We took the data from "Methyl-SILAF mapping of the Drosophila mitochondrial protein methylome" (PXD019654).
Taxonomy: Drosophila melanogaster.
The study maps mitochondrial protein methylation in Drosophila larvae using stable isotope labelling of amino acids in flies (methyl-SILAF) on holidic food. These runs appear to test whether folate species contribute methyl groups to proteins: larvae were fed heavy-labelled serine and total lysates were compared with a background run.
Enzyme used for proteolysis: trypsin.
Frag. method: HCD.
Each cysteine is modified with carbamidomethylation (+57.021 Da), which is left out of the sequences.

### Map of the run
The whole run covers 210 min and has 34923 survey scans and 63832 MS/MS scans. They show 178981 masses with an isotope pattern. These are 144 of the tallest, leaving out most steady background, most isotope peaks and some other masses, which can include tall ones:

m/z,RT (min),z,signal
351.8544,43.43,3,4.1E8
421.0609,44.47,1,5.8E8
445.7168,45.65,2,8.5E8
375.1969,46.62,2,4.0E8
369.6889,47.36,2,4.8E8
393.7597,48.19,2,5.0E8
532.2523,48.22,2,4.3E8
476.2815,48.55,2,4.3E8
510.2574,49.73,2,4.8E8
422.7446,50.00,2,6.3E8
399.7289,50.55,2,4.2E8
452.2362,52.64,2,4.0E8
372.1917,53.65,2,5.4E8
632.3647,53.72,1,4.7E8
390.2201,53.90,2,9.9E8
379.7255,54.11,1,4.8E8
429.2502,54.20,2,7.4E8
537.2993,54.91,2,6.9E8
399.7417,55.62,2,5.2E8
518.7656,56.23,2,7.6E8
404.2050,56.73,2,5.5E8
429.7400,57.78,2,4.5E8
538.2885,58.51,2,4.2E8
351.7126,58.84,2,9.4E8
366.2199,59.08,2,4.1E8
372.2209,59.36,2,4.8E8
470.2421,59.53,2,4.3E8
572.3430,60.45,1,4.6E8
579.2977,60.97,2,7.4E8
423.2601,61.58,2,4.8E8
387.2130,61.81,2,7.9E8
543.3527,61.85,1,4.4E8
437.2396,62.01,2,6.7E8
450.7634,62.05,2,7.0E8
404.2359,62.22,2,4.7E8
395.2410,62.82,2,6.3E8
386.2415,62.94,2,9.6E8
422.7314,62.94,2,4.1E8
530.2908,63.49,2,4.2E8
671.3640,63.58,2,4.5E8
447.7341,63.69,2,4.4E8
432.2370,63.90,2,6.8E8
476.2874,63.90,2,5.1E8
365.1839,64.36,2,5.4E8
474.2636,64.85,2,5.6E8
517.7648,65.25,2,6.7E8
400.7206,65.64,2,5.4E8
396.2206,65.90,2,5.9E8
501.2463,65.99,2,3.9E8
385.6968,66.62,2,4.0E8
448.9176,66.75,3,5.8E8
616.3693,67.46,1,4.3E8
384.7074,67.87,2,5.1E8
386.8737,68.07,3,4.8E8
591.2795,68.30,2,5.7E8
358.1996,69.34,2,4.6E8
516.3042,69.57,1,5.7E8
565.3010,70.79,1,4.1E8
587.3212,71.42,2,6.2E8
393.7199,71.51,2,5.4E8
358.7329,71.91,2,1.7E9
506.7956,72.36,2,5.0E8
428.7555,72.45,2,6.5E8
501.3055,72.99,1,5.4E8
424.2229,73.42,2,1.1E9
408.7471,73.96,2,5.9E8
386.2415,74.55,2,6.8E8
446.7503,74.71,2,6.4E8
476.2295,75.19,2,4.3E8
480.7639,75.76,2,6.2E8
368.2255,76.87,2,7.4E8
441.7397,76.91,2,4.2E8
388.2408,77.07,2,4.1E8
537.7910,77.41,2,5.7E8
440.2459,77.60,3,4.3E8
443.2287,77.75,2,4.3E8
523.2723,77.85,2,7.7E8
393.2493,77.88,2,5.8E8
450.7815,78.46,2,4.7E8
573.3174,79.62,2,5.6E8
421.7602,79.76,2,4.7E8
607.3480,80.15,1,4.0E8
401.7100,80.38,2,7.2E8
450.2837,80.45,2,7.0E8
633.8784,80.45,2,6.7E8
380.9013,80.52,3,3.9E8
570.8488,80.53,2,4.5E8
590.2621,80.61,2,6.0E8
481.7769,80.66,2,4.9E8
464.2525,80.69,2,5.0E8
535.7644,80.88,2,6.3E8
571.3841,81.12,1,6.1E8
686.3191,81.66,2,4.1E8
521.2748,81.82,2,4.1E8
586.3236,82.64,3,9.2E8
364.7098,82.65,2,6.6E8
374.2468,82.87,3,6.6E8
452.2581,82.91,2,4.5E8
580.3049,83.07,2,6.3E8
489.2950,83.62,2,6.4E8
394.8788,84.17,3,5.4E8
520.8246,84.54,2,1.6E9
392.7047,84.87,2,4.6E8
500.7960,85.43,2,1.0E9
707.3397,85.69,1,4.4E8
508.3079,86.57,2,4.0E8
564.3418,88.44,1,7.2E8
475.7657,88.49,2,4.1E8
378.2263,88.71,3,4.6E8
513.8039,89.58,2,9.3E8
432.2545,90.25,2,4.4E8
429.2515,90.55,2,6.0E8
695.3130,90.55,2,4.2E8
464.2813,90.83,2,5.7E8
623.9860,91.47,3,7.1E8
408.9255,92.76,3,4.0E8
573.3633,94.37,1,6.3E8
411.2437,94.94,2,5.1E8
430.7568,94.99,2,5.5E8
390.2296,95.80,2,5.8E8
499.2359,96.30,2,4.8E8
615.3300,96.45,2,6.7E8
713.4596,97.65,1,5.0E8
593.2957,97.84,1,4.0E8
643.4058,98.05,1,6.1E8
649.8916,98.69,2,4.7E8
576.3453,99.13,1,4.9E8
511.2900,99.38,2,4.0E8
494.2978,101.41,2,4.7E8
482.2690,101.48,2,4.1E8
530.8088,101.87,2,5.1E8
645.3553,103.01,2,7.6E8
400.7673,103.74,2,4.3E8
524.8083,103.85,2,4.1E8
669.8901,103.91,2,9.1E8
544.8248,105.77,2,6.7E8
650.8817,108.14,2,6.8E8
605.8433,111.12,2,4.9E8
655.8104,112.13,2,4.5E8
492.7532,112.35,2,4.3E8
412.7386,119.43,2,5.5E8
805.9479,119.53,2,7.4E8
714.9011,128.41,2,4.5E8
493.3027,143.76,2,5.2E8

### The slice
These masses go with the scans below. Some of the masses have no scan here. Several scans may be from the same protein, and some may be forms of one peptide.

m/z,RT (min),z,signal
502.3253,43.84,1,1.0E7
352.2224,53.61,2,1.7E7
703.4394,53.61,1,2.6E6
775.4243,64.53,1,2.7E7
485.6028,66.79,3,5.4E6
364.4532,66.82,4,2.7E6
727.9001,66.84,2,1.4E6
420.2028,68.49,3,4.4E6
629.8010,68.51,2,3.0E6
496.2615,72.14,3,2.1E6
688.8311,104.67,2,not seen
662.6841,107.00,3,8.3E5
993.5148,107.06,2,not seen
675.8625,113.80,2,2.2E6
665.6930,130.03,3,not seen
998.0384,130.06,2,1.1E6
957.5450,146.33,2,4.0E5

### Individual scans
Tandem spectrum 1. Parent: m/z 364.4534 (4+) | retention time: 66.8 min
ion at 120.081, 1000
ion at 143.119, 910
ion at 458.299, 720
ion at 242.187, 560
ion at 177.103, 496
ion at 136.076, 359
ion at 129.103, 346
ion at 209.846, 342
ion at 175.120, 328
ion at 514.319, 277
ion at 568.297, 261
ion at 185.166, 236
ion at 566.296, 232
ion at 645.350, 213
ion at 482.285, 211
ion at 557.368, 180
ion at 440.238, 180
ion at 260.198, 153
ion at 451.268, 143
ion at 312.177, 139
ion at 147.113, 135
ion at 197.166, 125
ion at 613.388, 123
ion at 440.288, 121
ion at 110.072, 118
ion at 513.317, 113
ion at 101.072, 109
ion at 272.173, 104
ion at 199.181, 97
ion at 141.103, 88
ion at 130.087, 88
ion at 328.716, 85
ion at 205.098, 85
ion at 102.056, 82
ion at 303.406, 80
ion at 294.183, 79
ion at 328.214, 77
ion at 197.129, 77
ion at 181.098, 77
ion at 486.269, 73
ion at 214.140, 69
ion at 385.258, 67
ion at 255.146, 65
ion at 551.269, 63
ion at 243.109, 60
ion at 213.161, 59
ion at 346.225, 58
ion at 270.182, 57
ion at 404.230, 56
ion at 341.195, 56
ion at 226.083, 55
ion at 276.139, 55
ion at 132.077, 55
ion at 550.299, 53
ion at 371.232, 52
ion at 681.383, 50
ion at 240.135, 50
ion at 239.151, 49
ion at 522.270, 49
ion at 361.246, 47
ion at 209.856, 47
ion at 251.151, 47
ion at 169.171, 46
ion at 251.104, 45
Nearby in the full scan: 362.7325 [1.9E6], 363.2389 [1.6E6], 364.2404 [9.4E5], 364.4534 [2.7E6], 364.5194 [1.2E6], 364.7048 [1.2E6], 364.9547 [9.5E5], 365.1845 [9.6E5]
Assignment: KQFEQLIQQHR 99%
Protein: 5-demethoxyubiquinone hydroxylase, mitochondrial (Coq7, Q9W3W4)
Fragment assignments: Imm-Q (101.07) | Imm-E (102.06) | Imm-H (110.07) | Imm-F (120.08) | y1 (175.12) | b2-H2O (239.15) | b2-NH3 (240.14) | y4-NH3(2+) (276.14) | y2 (312.18) | y5(2+) (341.20) | b3 (404.23) | y3 (440.24) | y4-NH3 (551.27) | y4 (568.30) | y5 (681.38)

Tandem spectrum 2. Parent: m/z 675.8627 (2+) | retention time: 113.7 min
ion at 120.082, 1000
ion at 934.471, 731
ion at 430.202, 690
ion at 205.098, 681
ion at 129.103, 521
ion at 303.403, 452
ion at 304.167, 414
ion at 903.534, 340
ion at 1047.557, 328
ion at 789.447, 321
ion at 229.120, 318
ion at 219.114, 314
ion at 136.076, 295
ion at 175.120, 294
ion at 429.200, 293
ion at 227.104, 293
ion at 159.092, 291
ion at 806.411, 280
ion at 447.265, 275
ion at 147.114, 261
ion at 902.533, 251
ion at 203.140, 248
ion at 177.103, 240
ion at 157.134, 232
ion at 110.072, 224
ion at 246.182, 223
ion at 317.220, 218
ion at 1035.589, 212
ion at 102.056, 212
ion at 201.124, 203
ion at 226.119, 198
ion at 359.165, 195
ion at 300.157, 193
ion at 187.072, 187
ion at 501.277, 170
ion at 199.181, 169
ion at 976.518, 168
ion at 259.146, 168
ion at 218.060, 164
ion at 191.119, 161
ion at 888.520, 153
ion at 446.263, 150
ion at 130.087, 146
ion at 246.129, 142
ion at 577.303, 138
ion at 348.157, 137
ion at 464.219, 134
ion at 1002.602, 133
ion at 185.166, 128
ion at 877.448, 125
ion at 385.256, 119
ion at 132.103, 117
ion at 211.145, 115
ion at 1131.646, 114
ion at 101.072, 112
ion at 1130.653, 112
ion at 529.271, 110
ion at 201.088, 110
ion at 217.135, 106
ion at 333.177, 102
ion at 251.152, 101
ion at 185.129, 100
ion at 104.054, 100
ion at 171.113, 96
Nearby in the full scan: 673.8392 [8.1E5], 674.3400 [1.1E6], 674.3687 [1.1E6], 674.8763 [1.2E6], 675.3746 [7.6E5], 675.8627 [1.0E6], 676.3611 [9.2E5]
Assignment: GFVLGAGTALMGEK 99%
Protein: 5-demethoxyubiquinone hydroxylase, mitochondrial (Coq7, Q9W3W4)
Fragment assignments: Imm-E (102.06) | Imm-M (104.05) | Imm-F (120.08) | y1-H2O (129.10) | y1-NH3 (130.09) | y1 (147.11) | a2 (177.10) | b2 (205.10) | b3 (304.17) | y3 (333.18) | y4 (464.22) | y5 (577.30) | y8 (806.41) | y9 (877.45) | y10 (934.47) | y11 (1047.56)

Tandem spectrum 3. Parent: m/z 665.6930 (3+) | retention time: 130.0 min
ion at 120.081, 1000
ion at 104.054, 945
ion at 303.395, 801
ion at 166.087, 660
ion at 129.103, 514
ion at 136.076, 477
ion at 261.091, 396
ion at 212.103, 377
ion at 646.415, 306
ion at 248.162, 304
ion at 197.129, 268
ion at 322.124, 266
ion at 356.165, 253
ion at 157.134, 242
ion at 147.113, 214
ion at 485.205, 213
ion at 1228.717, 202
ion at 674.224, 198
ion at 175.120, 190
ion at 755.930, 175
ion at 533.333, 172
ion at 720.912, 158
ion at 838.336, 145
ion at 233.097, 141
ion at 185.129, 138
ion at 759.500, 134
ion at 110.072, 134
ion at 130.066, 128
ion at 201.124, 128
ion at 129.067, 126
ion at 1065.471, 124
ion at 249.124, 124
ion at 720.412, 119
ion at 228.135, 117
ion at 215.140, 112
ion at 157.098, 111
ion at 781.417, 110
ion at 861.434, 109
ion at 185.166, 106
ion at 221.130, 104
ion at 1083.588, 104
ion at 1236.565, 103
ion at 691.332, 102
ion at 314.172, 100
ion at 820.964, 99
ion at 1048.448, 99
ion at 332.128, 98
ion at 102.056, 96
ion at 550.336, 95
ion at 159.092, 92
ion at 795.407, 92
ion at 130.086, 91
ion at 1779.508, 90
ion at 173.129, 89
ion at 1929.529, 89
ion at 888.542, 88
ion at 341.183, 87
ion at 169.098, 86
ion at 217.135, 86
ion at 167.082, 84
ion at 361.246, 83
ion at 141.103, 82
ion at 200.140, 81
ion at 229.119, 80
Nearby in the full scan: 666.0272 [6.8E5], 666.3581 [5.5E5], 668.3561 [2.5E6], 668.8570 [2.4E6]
Assignment: [Gln->pyro-Glu]-QIMEAPNPDKELLATITK 99%
Protein: 5-demethoxyubiquinone hydroxylase, mitochondrial (Coq7, Q9W3W4)
Fragment assignments: Imm-E (102.06) | Imm-M (104.05) | y1-H2O (129.10) | y1-NH3 (130.09) | y1 (147.11) | a2 (197.13) | y2 (248.16) | int. MEA (332.13) | int. PDK (341.18) | b3 (356.17) | y3 (361.25) | b4 (485.21) | y5 (533.33) | y6 (646.42) | y13(2+) (720.41) | y13(2+)+i (720.91) | y14(2+) (755.93) | y7 (759.50) | y8 (888.54) | y11 (1228.72) | b11 (1236.57)

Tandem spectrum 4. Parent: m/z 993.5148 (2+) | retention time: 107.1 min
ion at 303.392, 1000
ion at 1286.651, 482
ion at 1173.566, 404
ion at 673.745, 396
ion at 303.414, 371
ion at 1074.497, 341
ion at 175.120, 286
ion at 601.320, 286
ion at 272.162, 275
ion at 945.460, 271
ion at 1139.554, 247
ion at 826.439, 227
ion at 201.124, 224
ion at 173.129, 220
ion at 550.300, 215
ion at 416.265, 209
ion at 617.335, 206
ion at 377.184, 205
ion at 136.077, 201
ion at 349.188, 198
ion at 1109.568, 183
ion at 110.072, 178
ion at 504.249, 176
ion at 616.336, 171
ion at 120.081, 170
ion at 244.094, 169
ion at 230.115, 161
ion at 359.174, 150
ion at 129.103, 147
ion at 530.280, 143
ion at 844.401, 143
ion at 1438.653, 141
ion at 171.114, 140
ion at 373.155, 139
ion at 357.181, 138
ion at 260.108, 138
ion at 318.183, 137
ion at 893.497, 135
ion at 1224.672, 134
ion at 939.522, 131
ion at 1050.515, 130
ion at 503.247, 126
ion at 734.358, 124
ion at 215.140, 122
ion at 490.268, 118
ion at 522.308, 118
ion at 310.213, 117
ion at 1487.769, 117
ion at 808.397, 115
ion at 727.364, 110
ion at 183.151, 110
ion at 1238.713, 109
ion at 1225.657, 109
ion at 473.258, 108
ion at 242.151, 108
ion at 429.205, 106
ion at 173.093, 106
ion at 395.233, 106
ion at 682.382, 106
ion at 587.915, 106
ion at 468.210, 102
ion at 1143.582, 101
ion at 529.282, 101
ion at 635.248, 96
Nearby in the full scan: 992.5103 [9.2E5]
Assignment: TVAVETVIVEHYNDQLR 90%
Protein: 5-demethoxyubiquinone hydroxylase, mitochondrial (Coq7, Q9W3W4)
Fragment assignments: Imm-H (110.07) | Imm-Y (136.08) | a2 (173.13) | y1 (175.12) | b2 (201.12) | b3 (272.16) | int. DQL (357.18) | y3 (416.27) | b6 (601.32) | b7-H2O (682.38) | y6 (808.40) | y7 (945.46) | y8 (1074.50) | y9 (1173.57) | y10 (1286.65)

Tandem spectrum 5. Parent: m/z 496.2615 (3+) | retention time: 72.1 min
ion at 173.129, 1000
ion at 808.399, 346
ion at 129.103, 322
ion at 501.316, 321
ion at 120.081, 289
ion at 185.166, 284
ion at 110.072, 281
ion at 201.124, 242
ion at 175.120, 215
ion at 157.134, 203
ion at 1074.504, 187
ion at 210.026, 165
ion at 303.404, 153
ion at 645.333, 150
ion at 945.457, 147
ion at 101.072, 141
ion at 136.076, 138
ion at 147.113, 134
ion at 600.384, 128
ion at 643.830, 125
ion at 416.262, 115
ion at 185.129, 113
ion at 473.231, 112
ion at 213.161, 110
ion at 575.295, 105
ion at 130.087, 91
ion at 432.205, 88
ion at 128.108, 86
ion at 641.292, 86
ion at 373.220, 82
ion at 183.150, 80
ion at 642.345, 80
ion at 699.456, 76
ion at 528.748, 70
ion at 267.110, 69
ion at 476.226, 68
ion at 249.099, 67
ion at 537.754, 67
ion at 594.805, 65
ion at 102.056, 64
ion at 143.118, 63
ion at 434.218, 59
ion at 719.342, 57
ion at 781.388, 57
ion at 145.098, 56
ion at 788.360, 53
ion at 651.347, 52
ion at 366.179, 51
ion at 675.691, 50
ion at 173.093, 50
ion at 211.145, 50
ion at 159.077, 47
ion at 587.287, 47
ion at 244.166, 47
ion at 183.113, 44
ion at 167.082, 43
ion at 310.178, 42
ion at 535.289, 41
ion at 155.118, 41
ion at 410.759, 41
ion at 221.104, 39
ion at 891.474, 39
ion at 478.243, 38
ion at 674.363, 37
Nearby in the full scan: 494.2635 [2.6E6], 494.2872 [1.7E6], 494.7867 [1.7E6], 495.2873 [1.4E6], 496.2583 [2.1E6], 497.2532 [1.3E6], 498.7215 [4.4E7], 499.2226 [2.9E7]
Compared with scan 4, this peptide measures about 499.25 Da lighter. Shared peaks include that scan's b2, y1, y3, y6, y7 and y8.
Assignment: TVIVEHYNDQLR 99%
Protein: 5-demethoxyubiquinone hydroxylase, mitochondrial (Coq7, Q9W3W4)
Fragment assignments: Imm-Q (101.07) | Imm-E (102.06) | Imm-H (110.07) | Imm-Y (136.08) | a2 (173.13) | y1 (175.12) | b2-H2O (183.11) | int. VI-CO (185.17) | b2 (201.12) | int. VI (213.16) | int. EH-H2O (249.10) | int. EH (267.11) | int. VEH (366.18) | y3 (416.26) | y7(2+) (473.23) | y8-H2O(2+) (528.75) | y8(2+) (537.75) | y9(2+) (587.29) | y10(2+) (643.83) | y5 (645.33) | y6 (808.40) | y7 (945.46) | y8 (1074.50)

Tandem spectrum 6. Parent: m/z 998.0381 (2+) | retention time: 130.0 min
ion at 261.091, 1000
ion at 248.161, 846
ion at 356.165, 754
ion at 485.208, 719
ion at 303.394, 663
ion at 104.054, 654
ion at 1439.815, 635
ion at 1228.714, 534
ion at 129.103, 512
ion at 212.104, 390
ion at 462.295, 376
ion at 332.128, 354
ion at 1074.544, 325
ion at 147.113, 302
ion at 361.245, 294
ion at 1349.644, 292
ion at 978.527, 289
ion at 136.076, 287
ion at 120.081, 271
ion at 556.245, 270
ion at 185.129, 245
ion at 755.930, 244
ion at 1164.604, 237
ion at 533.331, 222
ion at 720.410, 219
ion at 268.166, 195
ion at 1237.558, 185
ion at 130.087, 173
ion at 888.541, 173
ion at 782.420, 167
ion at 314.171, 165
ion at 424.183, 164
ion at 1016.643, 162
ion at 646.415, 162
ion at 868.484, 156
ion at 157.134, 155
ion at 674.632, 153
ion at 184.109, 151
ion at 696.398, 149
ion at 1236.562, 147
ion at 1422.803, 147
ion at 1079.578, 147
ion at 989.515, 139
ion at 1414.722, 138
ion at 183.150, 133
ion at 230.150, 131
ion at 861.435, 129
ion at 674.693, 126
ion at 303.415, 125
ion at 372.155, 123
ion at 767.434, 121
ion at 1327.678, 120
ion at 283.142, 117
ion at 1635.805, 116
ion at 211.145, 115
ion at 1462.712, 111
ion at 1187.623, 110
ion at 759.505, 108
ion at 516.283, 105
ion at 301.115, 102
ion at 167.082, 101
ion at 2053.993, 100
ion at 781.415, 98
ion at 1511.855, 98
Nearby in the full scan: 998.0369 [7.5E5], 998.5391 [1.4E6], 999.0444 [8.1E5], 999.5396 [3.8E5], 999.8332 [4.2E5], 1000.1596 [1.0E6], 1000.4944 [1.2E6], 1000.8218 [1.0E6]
Same neutral mass as scan 3, at another charge and at about the same time. Shared peaks include scan 3's y3, y5, y6, y7, y8, y11, y13(2+) and y14(2+).
Assignment: [Gln->pyro-Glu]-QIMEAPNPDKELLATITK 90%
Protein: 5-demethoxyubiquinone hydroxylase, mitochondrial (Coq7, Q9W3W4)
Fragment assignments: Imm-M (104.05) | y1-H2O (129.10) | y1-NH3 (130.09) | y1 (147.11) | int. LA-CO (157.13) | int. PN-CO (184.11) | int. LA (185.13) | int. PN (212.10) | y2-H2O (230.15) | y2 (248.16) | int. ME (261.09) | int. APN (283.14) | int. MEA (332.13) | b3 (356.17) | y3 (361.25) | int. PNPD (424.18) | y4 (462.30) | b4 (485.21) | y5 (533.33) | b5 (556.25) | y6 (646.42) | int. PDKELL (696.40) | y13(2+) (720.41) | y14(2+) (755.93) | y7 (759.51) | y8 (888.54) | precursor-NH3(2+) (989.52) | y9 (1016.64) | y11 (1228.71) | b11 (1236.56) | b11+i (1237.56) | b12 (1349.64) | y13 (1439.82)

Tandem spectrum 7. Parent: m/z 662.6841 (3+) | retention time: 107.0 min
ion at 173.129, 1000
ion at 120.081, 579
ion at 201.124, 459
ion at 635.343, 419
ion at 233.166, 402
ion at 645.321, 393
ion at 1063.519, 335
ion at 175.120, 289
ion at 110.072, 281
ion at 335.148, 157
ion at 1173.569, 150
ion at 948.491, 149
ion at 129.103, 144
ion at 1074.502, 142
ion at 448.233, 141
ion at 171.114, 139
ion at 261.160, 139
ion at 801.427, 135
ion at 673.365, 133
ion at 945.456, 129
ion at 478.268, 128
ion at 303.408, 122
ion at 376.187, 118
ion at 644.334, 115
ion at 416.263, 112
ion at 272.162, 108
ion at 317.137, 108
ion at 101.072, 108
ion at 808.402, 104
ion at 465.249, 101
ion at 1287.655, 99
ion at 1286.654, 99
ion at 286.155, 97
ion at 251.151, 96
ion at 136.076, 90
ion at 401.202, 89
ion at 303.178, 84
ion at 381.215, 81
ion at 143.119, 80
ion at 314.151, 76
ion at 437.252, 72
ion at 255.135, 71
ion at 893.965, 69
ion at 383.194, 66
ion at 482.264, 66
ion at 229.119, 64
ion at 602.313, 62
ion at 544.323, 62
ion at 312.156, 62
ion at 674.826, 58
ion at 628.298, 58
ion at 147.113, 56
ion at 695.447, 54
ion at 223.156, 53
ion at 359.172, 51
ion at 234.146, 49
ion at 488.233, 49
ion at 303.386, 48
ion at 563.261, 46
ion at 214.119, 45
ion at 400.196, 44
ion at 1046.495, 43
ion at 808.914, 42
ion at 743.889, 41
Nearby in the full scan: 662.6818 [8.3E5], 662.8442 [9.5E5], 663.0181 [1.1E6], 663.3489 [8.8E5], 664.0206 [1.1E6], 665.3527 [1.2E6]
Same neutral mass as scan 4, at another charge and at about the same time. Shared peaks include scan 4's b3, y1, y3, y6, y7, y8, y9 and y10.
Assignment: TVAVETVIVEHYNDQLR 98%
Protein: 5-demethoxyubiquinone hydroxylase, mitochondrial (Coq7, Q9W3W4)
Fragment assignments: Imm-Q (101.07) | Imm-H (110.07) | Imm-Y (136.08) | a2 (173.13) | y1 (175.12) | b2 (201.12) | b3 (272.16) | int. AVET (401.20) | y3 (416.26) | b5-H2O (482.26) | y12(2+) (743.89) | y6 (808.40) | y7 (945.46) | y8 (1074.50) | y9 (1173.57) | y10 (1286.65) | y10+i (1287.66)

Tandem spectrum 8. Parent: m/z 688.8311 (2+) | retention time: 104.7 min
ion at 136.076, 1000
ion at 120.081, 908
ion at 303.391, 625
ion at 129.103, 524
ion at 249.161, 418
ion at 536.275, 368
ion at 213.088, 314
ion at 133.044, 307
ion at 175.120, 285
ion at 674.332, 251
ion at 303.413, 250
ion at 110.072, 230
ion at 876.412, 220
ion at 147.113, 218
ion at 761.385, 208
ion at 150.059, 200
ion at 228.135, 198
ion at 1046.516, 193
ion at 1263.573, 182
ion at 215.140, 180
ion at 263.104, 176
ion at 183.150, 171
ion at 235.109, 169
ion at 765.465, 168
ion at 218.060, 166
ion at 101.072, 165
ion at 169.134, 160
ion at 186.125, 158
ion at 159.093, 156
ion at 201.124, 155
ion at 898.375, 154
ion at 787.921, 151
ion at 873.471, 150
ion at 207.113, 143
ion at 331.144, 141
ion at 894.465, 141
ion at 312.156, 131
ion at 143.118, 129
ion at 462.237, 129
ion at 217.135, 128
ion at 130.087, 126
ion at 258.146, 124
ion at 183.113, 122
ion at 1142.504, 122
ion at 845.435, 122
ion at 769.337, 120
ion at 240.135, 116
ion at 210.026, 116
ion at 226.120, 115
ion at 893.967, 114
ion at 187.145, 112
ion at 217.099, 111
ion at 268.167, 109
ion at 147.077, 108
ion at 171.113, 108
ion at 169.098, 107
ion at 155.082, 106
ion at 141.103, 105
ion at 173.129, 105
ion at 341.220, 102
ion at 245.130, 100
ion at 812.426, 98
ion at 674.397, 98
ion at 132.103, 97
Assignment: IGCGIDGLEWEK 99%
Protein: ADP-ribose glycohydrolase OARD1 (Targ1, Q8IPU1)
Fragment assignments: y1-H2O (129.10) | y1-NH3 (130.09) | Imm-C(cam) (133.04) | a2 (143.12) | y1 (147.11) | Imm-W (159.09) | b2 (171.11) | y2-H2O (258.15) | b3 (331.14) | y3 (462.24) | y6 (761.39) | y7 (876.41) | y9 (1046.52) | y11 (1263.57)

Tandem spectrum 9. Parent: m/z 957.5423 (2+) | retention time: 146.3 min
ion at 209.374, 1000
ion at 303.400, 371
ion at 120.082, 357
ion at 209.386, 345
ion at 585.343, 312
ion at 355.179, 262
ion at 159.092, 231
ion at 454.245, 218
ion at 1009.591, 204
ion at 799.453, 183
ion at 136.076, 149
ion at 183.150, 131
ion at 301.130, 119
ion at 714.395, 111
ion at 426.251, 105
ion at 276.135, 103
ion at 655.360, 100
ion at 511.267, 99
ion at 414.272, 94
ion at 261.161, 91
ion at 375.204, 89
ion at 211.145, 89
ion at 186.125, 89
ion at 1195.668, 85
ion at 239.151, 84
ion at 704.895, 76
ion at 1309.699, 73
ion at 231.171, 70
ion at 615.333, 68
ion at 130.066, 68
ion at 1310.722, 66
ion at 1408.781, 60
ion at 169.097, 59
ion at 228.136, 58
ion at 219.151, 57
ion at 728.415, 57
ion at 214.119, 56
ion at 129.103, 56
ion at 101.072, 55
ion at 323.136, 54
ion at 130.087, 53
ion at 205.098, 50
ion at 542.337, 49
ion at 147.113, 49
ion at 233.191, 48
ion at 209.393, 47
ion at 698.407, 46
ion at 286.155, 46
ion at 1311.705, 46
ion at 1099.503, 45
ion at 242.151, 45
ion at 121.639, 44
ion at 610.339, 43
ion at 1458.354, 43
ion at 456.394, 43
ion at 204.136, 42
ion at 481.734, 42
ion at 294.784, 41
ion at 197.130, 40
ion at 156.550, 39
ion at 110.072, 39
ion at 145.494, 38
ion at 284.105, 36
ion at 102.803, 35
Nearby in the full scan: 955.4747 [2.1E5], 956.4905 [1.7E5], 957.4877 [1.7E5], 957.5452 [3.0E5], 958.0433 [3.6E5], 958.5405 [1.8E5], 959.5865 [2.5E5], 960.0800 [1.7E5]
Assignment: VRPTIMTPIWNVAGFVL 90%
Protein: 5-demethoxyubiquinone hydroxylase, mitochondrial (Coq7, Q9W3W4)
Fragment assignments: Imm-F (120.08) | Imm-W (159.09) | int. VAG (228.14) | y2 (231.17) | b2-NH3 (239.15) | int. AGF (276.14) | int. VAGF (375.20) | int. PIWN (511.27) | int. PIWNV (610.34) | b11(2+) (655.36) | b6 (698.41) | b12(2+) (704.90) | b7 (799.45) | b9 (1009.59) | b10 (1195.67) | b12 (1408.78)

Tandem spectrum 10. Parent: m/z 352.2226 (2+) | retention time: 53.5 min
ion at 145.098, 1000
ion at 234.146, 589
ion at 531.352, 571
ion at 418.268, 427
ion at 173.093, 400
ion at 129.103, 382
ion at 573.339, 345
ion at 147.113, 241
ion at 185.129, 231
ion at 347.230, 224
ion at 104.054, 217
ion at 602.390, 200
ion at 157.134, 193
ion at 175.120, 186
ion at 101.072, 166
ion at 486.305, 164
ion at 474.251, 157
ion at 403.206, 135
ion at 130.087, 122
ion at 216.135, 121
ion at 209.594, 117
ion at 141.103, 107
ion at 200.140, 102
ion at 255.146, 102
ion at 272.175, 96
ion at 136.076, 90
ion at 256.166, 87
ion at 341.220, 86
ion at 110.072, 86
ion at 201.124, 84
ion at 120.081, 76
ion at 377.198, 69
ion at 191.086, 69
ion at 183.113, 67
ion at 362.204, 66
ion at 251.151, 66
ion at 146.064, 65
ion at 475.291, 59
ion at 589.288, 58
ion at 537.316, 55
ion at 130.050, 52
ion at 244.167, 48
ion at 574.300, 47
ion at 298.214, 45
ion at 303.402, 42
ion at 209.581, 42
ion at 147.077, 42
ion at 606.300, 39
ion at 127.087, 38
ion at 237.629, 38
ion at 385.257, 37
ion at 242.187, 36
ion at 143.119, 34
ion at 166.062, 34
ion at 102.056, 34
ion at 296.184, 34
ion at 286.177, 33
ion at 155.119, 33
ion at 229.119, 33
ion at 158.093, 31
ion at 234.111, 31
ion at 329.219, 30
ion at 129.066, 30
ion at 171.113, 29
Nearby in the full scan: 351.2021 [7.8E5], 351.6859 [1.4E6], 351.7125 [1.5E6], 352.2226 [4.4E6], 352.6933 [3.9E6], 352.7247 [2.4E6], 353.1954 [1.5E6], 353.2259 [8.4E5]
Assignment: TAIAISK 99%
Protein: 5-demethoxyubiquinone hydroxylase, mitochondrial (Coq7, Q9W3W4)
Fragment assignments: y1-H2O (129.10) | y1-NH3 (130.09) | a2 (145.10) | y1 (147.11) | int. AI-CO (157.13) | b2 (173.09) | int. AI (185.13) | y4-NH3(2+) (201.12) | y2-H2O (216.14) | y2 (234.15) | int. AIA (256.17) | b3 (286.18) | int. IAI (298.21) | y3-H2O (329.22) | y3 (347.23) | y4 (418.27) | y5 (531.35) | y6 (602.39)

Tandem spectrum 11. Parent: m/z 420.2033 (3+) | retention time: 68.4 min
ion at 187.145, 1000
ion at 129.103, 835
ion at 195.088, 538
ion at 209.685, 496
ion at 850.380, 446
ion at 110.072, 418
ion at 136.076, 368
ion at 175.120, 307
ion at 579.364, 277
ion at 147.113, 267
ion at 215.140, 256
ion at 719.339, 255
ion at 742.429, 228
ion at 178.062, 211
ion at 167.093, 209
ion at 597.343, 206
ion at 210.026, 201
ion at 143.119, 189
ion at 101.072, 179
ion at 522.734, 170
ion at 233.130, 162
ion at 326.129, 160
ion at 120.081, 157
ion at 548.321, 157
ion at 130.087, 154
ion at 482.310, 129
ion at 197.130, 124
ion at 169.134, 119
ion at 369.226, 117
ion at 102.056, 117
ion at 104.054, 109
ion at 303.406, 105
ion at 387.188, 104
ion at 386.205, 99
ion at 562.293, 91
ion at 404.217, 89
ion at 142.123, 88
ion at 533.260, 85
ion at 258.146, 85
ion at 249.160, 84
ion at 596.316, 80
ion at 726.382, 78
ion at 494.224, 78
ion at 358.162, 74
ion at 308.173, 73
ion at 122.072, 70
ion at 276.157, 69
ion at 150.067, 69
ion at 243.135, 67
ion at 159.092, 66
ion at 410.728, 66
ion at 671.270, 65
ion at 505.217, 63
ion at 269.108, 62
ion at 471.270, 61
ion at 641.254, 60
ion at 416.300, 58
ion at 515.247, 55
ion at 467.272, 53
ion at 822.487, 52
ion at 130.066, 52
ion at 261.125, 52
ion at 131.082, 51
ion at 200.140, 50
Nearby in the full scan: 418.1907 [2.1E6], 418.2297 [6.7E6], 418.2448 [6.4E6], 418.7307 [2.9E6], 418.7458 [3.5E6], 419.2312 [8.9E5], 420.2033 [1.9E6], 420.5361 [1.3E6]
Assignment: TIGHMWEQEK 99%
Protein: 5-demethoxyubiquinone hydroxylase, mitochondrial (Coq7, Q9W3W4)
Fragment assignments: Imm-Q (101.07) | Imm-E (102.06) | Imm-M (104.05) | Imm-H (110.07) | y1-H2O (129.10) | y1-NH3 (130.09) | y1 (147.11) | Imm-W (159.09) | a2 (187.15) | b2-H2O (197.13) | b2 (215.14) | y2-H2O (258.15) | y2 (276.16) | int. IGH (308.17) | int. GHM (326.13) | y3-H2O (386.21) | y3-NH3 (387.19) | y3 (404.22) | y7(2+) (494.22) | y4-H2O (515.25) | y8(2+) (522.73) | y4 (533.26) | y5 (719.34) | y6 (850.38)

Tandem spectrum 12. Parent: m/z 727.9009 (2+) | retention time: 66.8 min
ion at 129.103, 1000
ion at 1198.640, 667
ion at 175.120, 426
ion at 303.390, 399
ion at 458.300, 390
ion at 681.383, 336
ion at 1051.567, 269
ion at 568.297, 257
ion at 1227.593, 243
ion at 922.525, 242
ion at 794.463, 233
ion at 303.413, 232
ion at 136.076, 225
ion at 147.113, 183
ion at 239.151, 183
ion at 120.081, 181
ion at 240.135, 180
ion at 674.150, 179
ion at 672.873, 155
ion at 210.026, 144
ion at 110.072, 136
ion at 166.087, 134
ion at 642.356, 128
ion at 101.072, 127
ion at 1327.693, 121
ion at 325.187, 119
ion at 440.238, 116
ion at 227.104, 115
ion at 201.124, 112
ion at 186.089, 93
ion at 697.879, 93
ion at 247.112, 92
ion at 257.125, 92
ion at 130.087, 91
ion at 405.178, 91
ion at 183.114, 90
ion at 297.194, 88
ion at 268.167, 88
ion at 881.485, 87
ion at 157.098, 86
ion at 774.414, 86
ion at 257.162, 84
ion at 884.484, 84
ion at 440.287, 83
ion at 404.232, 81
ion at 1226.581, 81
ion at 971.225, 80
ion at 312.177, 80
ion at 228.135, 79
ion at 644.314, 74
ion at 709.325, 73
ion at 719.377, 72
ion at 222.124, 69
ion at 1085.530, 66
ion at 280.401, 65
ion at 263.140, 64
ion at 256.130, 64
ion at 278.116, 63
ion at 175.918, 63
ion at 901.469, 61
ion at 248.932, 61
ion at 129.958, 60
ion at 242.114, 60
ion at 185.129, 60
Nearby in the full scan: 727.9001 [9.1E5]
The same neutral mass as scan 1, at another charge and at about the same time. The peaks in common include scan 1's b3, y1, y2, y3, y4 and y5.
Assignment: KQFEQLIQQHR 99%
Protein: 5-demethoxyubiquinone hydroxylase, mitochondrial (Coq7, Q9W3W4)
Fragment assignments: Imm-Q (101.07) | Imm-H (110.07) | Imm-F (120.08) | y1 (175.12) | b2-H2O (239.15) | b2-NH3 (240.14) | b2 (257.16) | y2 (312.18) | b3 (404.23) | int. QFE (405.18) | y3 (440.24) | y4 (568.30) | b5-NH3 (644.31) | y5 (681.38) | precursor-NH3(2+) (719.38) | b6 (774.41) | y6 (794.46) | y7 (922.53) | y8 (1051.57) | y9 (1198.64)

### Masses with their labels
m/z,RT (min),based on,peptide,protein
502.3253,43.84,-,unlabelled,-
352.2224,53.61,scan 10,TAIAISK,Coq7
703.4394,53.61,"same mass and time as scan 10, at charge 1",TAIAISK,Coq7
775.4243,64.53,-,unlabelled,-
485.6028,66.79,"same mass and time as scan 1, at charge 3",KQFEQLIQQHR,Coq7
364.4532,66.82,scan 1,KQFEQLIQQHR,Coq7
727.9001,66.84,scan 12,KQFEQLIQQHR,Coq7
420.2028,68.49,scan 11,TIGHMWEQEK,Coq7
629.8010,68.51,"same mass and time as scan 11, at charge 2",TIGHMWEQEK,Coq7
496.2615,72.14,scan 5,TVIVEHYNDQLR,Coq7
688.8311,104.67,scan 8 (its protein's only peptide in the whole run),IGCGIDGLEWEK,Targ1 (rests on one peptide)
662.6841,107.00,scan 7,TVAVETVIVEHYNDQLR,Coq7
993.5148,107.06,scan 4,TVAVETVIVEHYNDQLR,Coq7
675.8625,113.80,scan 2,GFVLGAGTALMGEK,Coq7
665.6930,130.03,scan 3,[Gln->pyro-Glu]-QIMEAPNPDKELLATITK,Coq7
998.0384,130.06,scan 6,[Gln->pyro-Glu]-QIMEAPNPDKELLATITK,Coq7
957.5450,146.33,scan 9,VRPTIMTPIWNVAGFVL,Coq7

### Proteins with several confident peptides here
- Scans 1, 2, 3, 4, 5, 6, 7, 9, 10, 11 and 12: 8 peptides of 5-demethoxyubiquinone hydroxylase, mitochondrial (Coq7, Q9W3W4). These scans cover residues 85-94, 98-135, 141-175 and 211-217 of its 219 residues.